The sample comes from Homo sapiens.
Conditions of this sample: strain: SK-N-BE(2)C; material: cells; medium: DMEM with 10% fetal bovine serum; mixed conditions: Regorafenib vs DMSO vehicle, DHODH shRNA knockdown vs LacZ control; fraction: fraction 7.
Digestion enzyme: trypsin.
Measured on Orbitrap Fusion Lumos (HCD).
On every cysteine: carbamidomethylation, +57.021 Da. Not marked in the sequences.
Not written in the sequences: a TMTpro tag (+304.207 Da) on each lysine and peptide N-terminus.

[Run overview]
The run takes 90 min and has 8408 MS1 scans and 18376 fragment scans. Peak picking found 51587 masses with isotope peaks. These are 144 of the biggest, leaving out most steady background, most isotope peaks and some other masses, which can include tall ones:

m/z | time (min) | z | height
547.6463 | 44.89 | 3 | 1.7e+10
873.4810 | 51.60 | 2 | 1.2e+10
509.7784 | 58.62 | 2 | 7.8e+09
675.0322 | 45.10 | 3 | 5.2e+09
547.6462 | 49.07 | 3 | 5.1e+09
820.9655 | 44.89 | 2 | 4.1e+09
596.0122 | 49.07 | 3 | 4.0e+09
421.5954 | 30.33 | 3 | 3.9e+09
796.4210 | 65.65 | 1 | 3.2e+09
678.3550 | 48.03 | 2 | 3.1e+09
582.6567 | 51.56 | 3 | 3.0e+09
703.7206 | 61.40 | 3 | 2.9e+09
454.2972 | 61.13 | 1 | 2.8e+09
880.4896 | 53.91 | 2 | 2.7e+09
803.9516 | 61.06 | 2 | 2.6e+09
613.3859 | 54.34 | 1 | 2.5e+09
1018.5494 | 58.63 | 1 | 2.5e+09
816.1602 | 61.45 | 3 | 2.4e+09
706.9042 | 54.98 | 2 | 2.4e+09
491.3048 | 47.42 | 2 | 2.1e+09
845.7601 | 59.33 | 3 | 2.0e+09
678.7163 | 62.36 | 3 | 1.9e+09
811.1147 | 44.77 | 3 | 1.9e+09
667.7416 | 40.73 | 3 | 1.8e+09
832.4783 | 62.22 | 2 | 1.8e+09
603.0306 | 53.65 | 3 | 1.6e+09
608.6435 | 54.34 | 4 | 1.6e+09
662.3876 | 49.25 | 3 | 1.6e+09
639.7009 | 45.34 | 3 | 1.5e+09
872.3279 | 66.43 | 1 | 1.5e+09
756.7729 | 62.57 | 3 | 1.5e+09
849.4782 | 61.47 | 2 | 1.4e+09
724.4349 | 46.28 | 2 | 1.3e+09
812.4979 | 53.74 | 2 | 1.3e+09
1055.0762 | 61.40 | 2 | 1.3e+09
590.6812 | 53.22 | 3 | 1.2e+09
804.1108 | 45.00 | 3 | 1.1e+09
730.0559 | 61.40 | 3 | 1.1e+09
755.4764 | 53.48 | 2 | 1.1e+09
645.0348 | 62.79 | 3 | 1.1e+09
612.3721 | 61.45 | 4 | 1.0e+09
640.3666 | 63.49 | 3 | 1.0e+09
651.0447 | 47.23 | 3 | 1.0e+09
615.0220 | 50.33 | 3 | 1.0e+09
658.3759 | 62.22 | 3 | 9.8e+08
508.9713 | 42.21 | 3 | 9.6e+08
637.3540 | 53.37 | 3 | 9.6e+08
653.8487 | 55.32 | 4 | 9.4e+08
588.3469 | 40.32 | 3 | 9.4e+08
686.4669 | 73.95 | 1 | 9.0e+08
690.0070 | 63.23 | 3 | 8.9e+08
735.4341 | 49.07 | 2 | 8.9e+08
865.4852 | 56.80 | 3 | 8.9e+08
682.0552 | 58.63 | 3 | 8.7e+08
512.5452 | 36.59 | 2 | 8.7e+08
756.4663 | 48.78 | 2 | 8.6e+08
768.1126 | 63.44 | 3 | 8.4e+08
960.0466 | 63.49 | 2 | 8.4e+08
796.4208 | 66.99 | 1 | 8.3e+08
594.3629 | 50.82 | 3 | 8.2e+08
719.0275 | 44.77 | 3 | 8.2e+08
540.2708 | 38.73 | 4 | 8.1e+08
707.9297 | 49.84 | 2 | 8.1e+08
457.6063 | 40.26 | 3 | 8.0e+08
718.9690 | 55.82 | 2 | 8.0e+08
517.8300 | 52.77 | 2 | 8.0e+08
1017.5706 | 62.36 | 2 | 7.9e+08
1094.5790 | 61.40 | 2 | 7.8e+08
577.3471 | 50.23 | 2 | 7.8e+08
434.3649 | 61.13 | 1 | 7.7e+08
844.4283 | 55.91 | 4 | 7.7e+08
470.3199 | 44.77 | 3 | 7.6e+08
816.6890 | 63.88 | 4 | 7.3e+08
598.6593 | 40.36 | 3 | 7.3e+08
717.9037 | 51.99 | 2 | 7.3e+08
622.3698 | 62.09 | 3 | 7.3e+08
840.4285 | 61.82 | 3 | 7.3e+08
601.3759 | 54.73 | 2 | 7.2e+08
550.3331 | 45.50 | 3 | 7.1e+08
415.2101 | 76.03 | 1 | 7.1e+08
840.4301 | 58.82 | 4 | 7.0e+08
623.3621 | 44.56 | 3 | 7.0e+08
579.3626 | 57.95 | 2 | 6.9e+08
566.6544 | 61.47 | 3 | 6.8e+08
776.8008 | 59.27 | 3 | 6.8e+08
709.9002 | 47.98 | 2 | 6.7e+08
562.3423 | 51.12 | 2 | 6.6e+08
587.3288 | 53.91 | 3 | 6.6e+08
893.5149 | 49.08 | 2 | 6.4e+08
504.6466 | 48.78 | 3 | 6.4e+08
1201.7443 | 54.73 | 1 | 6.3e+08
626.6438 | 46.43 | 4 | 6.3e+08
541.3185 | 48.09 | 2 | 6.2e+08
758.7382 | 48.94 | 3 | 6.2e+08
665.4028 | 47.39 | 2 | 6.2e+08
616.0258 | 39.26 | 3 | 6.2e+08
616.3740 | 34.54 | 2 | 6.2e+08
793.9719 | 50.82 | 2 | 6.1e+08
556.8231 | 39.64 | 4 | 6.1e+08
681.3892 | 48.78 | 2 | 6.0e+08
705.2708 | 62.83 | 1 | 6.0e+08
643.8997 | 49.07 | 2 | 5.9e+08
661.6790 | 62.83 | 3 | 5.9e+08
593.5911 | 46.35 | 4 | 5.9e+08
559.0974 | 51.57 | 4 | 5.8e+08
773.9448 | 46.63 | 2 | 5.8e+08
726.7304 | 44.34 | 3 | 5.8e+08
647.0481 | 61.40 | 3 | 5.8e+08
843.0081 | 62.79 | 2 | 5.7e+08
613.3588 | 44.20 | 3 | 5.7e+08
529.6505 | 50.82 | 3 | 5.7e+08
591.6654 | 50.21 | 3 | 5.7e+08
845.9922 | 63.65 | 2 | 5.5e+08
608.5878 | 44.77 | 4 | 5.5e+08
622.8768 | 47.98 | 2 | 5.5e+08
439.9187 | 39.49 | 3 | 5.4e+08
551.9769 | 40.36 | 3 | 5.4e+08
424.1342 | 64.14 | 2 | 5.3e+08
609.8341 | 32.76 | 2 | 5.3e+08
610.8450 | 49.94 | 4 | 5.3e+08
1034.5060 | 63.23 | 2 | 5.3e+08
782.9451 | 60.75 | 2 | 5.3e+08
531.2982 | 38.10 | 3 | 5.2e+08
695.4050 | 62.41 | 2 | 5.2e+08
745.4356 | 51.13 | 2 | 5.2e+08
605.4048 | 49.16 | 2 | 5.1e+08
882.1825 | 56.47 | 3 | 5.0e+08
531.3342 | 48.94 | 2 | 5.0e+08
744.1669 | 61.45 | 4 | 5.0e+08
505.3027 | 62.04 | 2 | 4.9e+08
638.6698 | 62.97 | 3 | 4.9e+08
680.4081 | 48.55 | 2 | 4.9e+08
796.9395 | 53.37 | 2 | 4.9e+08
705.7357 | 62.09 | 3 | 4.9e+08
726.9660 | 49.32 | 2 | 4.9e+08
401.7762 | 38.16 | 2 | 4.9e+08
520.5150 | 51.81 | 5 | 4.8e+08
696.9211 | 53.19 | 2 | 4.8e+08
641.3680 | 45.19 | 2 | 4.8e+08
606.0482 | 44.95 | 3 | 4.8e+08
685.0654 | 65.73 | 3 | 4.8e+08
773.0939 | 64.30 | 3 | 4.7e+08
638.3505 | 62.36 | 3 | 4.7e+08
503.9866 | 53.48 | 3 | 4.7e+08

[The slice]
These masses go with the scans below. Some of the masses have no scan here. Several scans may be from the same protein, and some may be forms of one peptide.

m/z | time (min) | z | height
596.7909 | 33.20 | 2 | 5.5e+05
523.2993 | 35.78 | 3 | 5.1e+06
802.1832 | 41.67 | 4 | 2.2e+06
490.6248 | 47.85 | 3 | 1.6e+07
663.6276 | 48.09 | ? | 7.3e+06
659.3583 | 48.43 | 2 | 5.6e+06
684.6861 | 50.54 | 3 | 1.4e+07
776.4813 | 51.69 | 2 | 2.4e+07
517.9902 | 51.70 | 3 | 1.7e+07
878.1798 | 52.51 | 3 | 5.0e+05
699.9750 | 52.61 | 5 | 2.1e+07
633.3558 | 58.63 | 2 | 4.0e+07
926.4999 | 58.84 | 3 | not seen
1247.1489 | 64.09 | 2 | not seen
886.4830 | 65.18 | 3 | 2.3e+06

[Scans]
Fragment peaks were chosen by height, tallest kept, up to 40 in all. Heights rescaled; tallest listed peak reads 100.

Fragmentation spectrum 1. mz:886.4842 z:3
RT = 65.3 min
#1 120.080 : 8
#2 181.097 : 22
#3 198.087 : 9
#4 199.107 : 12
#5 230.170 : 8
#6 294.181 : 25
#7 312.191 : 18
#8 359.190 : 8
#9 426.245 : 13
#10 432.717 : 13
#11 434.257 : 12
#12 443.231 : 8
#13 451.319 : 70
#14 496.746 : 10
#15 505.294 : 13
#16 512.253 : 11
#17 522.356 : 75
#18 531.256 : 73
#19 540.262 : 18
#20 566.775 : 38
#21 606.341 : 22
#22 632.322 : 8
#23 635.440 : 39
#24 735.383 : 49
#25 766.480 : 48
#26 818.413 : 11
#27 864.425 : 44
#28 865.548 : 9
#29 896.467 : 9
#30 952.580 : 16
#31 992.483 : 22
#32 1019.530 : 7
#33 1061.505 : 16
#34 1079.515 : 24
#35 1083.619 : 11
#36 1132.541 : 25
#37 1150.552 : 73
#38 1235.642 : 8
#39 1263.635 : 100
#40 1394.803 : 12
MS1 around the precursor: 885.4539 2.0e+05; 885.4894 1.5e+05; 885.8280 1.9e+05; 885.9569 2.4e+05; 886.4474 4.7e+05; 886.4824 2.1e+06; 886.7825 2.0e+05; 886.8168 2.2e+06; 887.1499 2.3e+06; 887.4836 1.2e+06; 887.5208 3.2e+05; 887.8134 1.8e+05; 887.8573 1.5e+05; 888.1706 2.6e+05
Peak assignments: 451.319 [y1], 522.356 [y2], 635.440 [y3], 766.480 [y4], 865.548 [y5], 952.580 [y6], 1083.619 [y7], 1394.803 [y10], 434.257 [b1], 505.294 [b2], 606.341 [b3], 735.383 [b4], 864.425 [b5], 992.483 [b6], 1079.515 [b7], 1150.552 [b8], 1263.635 [b9], 1061.505 [b7-18], 1132.541 [b8-18], 1235.642 [a9], 181.097 [internal PT-18], 199.107 [internal PT], 294.181 [internal LPT-18], 312.191 [internal LPT], 443.231 [internal PTLM]
Best hit: EATEEQSALPTLMSVMLAK 99%

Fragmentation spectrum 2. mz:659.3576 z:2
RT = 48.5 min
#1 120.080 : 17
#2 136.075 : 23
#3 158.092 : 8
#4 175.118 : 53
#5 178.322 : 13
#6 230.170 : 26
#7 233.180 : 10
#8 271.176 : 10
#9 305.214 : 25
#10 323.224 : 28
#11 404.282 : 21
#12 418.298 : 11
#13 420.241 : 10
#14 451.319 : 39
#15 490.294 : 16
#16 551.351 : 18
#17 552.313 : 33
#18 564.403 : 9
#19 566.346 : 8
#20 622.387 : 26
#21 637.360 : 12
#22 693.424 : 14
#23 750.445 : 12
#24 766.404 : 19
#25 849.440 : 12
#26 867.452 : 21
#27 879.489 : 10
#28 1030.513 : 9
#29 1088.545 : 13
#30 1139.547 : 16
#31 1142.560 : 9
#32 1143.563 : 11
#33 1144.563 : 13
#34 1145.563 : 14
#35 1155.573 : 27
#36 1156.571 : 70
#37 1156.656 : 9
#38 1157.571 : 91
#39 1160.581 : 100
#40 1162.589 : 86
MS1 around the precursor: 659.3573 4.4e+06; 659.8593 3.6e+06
Peak assignments: 175.118 [y1], 552.313 [y4], 490.294 [b2], 637.360 [b3], 766.404 [b4], 867.452 [b5], 1030.513 [b6], 158.092 [y1-17], 271.176 [y2-17], 849.440 [b5-18], 120.080 [imm. F], 136.075 [imm. Y], 305.214 [intact tag]
Best hit: GQFETYLR 99%

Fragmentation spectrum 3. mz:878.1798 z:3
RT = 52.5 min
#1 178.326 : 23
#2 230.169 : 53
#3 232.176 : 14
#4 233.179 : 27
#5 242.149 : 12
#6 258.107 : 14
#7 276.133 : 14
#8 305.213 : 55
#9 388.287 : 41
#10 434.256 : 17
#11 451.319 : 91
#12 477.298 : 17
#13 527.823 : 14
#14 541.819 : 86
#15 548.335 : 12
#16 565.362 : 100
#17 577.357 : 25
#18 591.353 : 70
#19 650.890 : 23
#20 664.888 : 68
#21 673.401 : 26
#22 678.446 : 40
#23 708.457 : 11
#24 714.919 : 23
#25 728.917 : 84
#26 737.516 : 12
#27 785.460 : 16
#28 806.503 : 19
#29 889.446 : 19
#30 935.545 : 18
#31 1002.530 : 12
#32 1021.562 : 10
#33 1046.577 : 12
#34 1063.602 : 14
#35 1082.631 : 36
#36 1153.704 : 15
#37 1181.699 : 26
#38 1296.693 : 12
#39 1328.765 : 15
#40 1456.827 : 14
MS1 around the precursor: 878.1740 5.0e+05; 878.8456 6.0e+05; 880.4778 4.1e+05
Peak assignments: 451.319 [y1], 565.362 [y2], 678.446 [y3], 806.503 [y4], 935.545 [y5], 1063.602 [y6], 737.516 [b1], 477.298 [b3^2], 1082.631 [b4], 541.819 [b4^2], 1181.699 [b5], 591.353 [b5^2], 1328.765 [b6], 664.888 [b6^2], 1456.827 [b7], 728.917 [b7^2], 785.460 [b8^2], 548.335 [y2-17], 1046.577 [y6-17], 1153.704 [a5], 242.149 [internal QL], 258.107 [internal QE], 276.133 [internal FQ], 305.213 [intact tag]
Best hit: KSEEVFQLQEQINK 90%

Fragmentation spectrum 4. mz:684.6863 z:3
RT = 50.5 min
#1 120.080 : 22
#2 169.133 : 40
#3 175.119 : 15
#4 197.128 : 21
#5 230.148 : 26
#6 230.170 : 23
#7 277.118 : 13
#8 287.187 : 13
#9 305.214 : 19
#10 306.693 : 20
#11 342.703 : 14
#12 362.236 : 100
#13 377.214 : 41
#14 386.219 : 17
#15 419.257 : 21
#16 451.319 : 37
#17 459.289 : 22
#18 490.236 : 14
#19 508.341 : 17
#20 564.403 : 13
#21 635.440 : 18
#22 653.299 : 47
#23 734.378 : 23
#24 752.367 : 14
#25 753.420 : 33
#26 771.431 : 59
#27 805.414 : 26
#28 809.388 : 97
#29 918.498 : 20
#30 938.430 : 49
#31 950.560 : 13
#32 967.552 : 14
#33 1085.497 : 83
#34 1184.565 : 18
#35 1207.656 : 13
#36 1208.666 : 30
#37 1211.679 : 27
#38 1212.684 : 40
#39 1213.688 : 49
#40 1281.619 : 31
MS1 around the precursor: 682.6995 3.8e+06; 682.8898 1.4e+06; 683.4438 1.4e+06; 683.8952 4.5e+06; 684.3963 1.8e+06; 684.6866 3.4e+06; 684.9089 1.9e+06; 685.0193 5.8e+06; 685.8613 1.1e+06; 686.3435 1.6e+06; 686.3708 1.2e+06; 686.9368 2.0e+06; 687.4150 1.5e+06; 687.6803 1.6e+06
Peak assignments: 175.119 [y1], 490.236 [y4], 653.299 [y5], 752.367 [y6], 809.388 [y7], 938.430 [y8], 1085.497 [y9], 1184.565 [y10], 1281.619 [y11], 362.236 [b1], 459.289 [b2], 771.431 [b5], 967.552 [b7], 753.420 [b5-18], 169.133 [internal PV-28], 197.128 [internal PV], 277.118 [internal FE], 120.080 [imm. F], 305.214 [intact tag]
Best hit: GPPQSPVFEGVYNNSR 99%

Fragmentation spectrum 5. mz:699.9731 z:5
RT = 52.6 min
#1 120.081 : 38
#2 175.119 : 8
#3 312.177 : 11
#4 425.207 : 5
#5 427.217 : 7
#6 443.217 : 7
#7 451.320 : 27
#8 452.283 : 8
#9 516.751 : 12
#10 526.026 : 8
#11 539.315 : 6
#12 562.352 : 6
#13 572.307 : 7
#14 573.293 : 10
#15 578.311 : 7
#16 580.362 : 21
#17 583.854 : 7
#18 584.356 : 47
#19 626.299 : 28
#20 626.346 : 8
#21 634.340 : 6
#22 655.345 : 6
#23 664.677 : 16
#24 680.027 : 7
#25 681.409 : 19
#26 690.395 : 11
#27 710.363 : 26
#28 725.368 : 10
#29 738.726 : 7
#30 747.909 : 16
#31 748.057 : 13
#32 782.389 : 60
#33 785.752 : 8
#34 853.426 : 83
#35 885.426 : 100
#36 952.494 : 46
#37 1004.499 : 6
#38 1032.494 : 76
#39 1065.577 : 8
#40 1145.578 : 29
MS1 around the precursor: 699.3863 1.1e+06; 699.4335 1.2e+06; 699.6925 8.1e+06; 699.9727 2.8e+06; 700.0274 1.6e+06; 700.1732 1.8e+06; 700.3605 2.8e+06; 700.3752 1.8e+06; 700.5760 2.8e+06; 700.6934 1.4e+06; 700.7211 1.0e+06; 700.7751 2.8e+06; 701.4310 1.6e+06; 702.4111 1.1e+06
Peak assignments: 451.320 [y1], 580.362 [y2], 681.409 [y3], 584.356 [b5^2], 690.395 [b7^2], 747.909 [b8^2], 578.311 [b10^3], 664.677 [b12^3], 710.363 [b13^3], 748.057 [b14^3], 785.752 [b15^3], 562.352 [y2-18], 120.081 [imm. F]
Best hit: AIMKDPDDHTVCHLLFANQTEK 99%

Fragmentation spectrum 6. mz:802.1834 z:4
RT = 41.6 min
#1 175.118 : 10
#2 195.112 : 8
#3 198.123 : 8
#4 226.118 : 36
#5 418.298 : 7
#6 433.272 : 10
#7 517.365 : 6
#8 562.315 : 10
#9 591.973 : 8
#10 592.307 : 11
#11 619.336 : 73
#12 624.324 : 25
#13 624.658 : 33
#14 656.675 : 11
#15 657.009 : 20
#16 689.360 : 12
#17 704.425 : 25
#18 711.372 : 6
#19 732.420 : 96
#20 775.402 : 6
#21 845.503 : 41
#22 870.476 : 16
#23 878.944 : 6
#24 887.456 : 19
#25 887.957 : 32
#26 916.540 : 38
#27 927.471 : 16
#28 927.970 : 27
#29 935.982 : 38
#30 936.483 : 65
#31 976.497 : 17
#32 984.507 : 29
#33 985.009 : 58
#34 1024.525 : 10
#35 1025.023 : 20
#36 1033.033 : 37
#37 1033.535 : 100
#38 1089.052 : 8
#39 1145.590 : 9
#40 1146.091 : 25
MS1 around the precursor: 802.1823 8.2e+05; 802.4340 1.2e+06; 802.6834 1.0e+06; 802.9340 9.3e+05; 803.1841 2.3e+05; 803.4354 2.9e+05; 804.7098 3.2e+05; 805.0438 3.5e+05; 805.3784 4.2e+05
Peak assignments: 175.118 [y1], 870.476 [y10], 887.456 [y17^2], 591.973 [y17^3], 935.982 [y18^2], 624.324 [y18^3], 984.507 [y19^2], 656.675 [y19^3], 1033.033 [y20^2], 1145.590 [y22^2], 433.272 [b2], 562.315 [b3], 619.336 [b4], 732.420 [b5], 845.503 [b6], 916.540 [b7], 878.944 [y17-17^2], 927.471 [y18-17^2], 1024.525 [y20-17^2], 704.425 [a5], 195.112 [internal PP], 198.123 [internal PQ-28], 226.118 [internal PQ], 592.307 [y17^3+i], 624.658 [y18^3+i], 657.009 [y19^3+i], 887.957 [y17^2+i], 927.970 [y18-17^2+i], 936.483 [y18^2+i], 985.009 [y19^2+i], 1025.023 [y20-17^2+i]
Best hit: GAEGILAPQPPPPQQHQERPGAAAIGSAR 90%

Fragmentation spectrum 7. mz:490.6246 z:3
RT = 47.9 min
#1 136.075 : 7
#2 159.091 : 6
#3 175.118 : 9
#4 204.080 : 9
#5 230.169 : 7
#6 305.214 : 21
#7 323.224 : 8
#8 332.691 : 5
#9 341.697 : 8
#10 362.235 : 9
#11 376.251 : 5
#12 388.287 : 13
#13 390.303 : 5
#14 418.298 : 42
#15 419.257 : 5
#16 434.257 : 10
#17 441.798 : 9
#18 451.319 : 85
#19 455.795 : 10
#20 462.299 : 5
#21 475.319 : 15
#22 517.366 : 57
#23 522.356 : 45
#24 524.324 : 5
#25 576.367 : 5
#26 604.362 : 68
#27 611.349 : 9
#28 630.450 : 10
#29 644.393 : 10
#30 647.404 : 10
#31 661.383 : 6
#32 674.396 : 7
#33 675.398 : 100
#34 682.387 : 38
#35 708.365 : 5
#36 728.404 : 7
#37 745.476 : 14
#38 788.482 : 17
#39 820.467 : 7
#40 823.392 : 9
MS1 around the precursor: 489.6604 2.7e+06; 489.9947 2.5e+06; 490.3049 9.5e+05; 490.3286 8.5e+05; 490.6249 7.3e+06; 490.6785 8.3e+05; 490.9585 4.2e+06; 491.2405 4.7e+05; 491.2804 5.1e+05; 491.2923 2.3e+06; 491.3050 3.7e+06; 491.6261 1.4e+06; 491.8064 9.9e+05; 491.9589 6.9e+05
Peak assignments: 451.319 [y1], 522.356 [y2], 682.387 [y3], 341.697 [y3^2], 362.235 [b1], 475.319 [b2], 604.362 [b3], 675.398 [b4], 788.482 [b5], 576.367 [a3], 647.404 [a4], 305.214 [intact tag]
Best hit: GLEAICAK 99%

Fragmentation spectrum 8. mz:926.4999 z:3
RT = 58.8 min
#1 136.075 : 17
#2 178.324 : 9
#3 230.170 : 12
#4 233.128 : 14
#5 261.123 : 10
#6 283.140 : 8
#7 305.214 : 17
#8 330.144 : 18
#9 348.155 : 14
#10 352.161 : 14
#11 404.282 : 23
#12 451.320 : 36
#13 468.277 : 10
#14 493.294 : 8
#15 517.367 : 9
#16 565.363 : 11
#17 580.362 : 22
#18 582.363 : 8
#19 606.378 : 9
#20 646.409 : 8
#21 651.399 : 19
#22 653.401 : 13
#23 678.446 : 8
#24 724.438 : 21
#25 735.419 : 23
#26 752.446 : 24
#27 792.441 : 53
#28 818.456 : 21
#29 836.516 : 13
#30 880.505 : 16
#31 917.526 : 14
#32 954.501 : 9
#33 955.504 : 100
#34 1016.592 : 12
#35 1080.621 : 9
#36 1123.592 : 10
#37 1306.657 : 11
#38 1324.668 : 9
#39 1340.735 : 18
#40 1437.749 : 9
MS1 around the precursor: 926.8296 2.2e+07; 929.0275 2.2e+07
Peak assignments: 451.320 [y1], 580.362 [y2], 651.399 [y3], 752.446 [y4], 880.505 [y5], 1080.621 [y7], 1340.735 [y9], 493.294 [b2], 606.378 [b3], 735.419 [b4], 792.441 [b5], 955.504 [b6], 1123.592 [b8], 1324.668 [b11], 1437.749 [b12], 1306.657 [b11-18], 233.128 [internal YP-28], 261.123 [internal YP], 283.140 [internal PAGG], 330.144 [internal PYS-18], 348.155 [internal PYS], 136.075 [imm. Y], 305.214 [intact tag]
Best hit: TSLEGYPAGGSLPYSIQTAEK 99%

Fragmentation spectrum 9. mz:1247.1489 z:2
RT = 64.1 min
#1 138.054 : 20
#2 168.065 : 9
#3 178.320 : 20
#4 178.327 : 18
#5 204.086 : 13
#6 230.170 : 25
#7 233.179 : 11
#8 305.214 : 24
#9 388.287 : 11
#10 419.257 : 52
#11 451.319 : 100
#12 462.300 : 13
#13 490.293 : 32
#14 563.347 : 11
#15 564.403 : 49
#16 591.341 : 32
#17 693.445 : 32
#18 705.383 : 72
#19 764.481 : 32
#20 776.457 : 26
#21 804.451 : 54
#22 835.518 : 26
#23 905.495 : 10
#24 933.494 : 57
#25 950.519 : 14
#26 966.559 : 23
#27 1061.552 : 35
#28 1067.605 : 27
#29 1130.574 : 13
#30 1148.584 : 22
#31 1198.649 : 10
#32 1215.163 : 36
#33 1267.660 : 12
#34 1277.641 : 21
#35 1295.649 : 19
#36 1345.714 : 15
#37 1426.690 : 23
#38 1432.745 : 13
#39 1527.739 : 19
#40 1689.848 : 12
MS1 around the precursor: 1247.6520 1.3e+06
Peak assignments: 451.319 [y1], 564.403 [y2], 693.445 [y3], 764.481 [y4], 835.518 [y5], 966.559 [y6], 1067.605 [y7], 1198.649 [y8], 1345.714 [y9], 1432.745 [y10], 1689.848 [y12], 419.257 [b1], 490.293 [b2], 591.341 [b3], 705.383 [b4], 804.451 [b5], 933.494 [b6], 1061.552 [b7], 1148.584 [b8], 1295.649 [b9], 1426.690 [b10], 1527.739 [b11], 1130.574 [b8-18], 1277.641 [b9-18], 462.300 [a2], 563.347 [a3], 776.457 [a5], 905.495 [a6], 1267.660 [a9], 305.214 [intact tag]
Best hit: NATNVEQSFMTMAAEIK 99%

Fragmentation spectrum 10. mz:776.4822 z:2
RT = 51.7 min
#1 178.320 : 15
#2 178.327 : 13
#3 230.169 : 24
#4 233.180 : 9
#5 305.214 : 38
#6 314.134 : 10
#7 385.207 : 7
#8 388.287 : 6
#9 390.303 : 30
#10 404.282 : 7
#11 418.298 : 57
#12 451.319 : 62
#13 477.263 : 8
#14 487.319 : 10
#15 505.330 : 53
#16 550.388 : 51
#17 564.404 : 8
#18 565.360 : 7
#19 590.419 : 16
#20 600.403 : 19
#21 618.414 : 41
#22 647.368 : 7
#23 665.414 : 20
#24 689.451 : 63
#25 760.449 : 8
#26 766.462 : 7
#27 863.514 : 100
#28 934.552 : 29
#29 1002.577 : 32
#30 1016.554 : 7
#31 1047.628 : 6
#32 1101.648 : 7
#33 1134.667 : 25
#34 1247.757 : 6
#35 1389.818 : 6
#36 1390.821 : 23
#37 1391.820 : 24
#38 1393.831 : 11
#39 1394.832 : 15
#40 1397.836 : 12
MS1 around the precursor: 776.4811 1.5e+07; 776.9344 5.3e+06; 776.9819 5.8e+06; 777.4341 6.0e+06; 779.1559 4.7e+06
Peak assignments: 451.319 [y1], 550.388 [y2], 665.414 [y3], 766.462 [y4], 863.514 [y5], 934.552 [y6], 1047.628 [y7], 1134.667 [y8], 418.298 [b1], 505.330 [b2], 618.414 [b3], 689.451 [b4], 1002.577 [b7], 1101.648 [b8], 487.319 [b2-18], 600.403 [b3-18], 390.303 [a1], 590.419 [a3], 314.134 [internal PTD], 305.214 [intact tag]
Best hit: ISLAPTDVK 99%

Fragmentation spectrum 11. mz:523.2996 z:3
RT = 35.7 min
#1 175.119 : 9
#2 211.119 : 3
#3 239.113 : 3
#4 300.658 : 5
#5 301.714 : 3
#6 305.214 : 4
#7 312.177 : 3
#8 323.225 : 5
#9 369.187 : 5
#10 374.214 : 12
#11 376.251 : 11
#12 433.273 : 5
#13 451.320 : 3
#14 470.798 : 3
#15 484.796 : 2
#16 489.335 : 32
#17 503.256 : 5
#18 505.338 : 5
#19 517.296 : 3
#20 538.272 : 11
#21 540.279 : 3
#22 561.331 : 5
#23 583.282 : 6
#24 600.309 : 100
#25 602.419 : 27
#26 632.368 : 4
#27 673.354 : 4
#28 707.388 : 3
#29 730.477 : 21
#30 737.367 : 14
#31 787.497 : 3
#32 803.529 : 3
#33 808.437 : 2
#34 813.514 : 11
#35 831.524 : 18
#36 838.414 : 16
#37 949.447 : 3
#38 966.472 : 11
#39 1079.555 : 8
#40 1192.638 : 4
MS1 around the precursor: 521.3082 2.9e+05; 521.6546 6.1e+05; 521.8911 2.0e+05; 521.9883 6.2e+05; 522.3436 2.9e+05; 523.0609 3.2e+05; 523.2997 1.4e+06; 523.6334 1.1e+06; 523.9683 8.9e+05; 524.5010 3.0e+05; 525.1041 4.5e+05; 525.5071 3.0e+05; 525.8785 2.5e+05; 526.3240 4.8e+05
Peak assignments: 175.119 [y1], 374.214 [y3], 503.256 [y4], 600.309 [y5], 300.658 [y5^2], 737.367 [y6], 369.187 [y6^2], 838.414 [y7], 966.472 [y8], 1079.555 [y9], 540.279 [y9^2], 1192.638 [y10], 376.251 [b1], 489.335 [b2], 602.419 [b3], 730.477 [b4], 831.524 [b5], 484.796 [b6^2], 583.282 [y5-17], 949.447 [y8-17], 813.514 [b5-18], 803.529 [a5], 517.296 [precursor-18^3], 211.119 [internal TH-28], 239.113 [internal TH], 305.214 [intact tag]
Best hit: ALLQTHPEAQR 99%

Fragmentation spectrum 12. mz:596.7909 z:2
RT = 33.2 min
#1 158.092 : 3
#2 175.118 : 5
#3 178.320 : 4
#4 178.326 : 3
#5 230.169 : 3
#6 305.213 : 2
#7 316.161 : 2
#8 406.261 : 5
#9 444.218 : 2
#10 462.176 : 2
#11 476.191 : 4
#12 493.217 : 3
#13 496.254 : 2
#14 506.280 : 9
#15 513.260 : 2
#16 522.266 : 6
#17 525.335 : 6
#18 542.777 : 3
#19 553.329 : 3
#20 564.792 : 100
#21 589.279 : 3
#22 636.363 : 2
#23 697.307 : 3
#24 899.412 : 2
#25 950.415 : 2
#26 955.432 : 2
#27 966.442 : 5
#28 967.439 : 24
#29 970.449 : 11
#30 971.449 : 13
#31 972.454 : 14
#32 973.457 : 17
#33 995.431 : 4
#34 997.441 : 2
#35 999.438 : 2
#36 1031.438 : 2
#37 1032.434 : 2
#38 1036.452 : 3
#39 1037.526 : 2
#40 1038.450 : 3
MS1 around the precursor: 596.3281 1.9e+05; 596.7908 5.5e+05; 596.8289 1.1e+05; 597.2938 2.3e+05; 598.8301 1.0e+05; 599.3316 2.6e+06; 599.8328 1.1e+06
Peak assignments: 175.118 [y1], 493.217 [y4], 406.261 [b1], 553.329 [b2], 158.092 [y1-17], 316.161 [y3-17], 476.191 [y4-17], 636.363 [b3-64], 525.335 [a2], 564.792 [precursor-64^2], 305.213 [intact tag]
Best hit: TFM(+15.99)CTGR 65%

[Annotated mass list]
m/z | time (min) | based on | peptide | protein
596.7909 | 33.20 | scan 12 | TFM(+15.99)CTGR (uncertain) | DHCR24, if the peptide is right
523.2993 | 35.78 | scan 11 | ALLQTHPEAQR | FLYWCH2
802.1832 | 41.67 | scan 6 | GAEGILAPQPPPPQQHQERPGAAAIGSAR | ATXN2L
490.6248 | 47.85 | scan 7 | GLEAICAK | DHCR24
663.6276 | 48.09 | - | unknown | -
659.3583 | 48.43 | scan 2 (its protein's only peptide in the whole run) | GQFETYLR | ASAH1 (rests on one peptide)
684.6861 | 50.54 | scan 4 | GPPQSPVFEGVYNNSR | ATXN2L
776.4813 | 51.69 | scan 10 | ISLAPTDVK | ATXN2L
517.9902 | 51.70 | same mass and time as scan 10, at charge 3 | ISLAPTDVK | ATXN2L
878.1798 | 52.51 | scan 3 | KSEEVFQLQEQINK | GOLGB1
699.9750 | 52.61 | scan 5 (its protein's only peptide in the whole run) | AIMKDPDDHTVCHLLFANQTEK | CYB5R3 (rests on one peptide)
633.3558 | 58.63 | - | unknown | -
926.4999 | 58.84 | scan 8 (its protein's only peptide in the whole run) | TSLEGYPAGGSLPYSIQTAEK | TDP1 (rests on one peptide)
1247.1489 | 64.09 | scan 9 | NATNVEQSFMTMAAEIK | RAB1A
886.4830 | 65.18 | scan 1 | EATEEQSALPTLMSVMLAK | TLK2

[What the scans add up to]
- Scans 4, 6 and 10: 3 peptides of Ataxin-2-like protein (ATXN2L, Q8WWM7). These scans cover residues 72-100, 107-122 and 499-507 of its 1075 residues.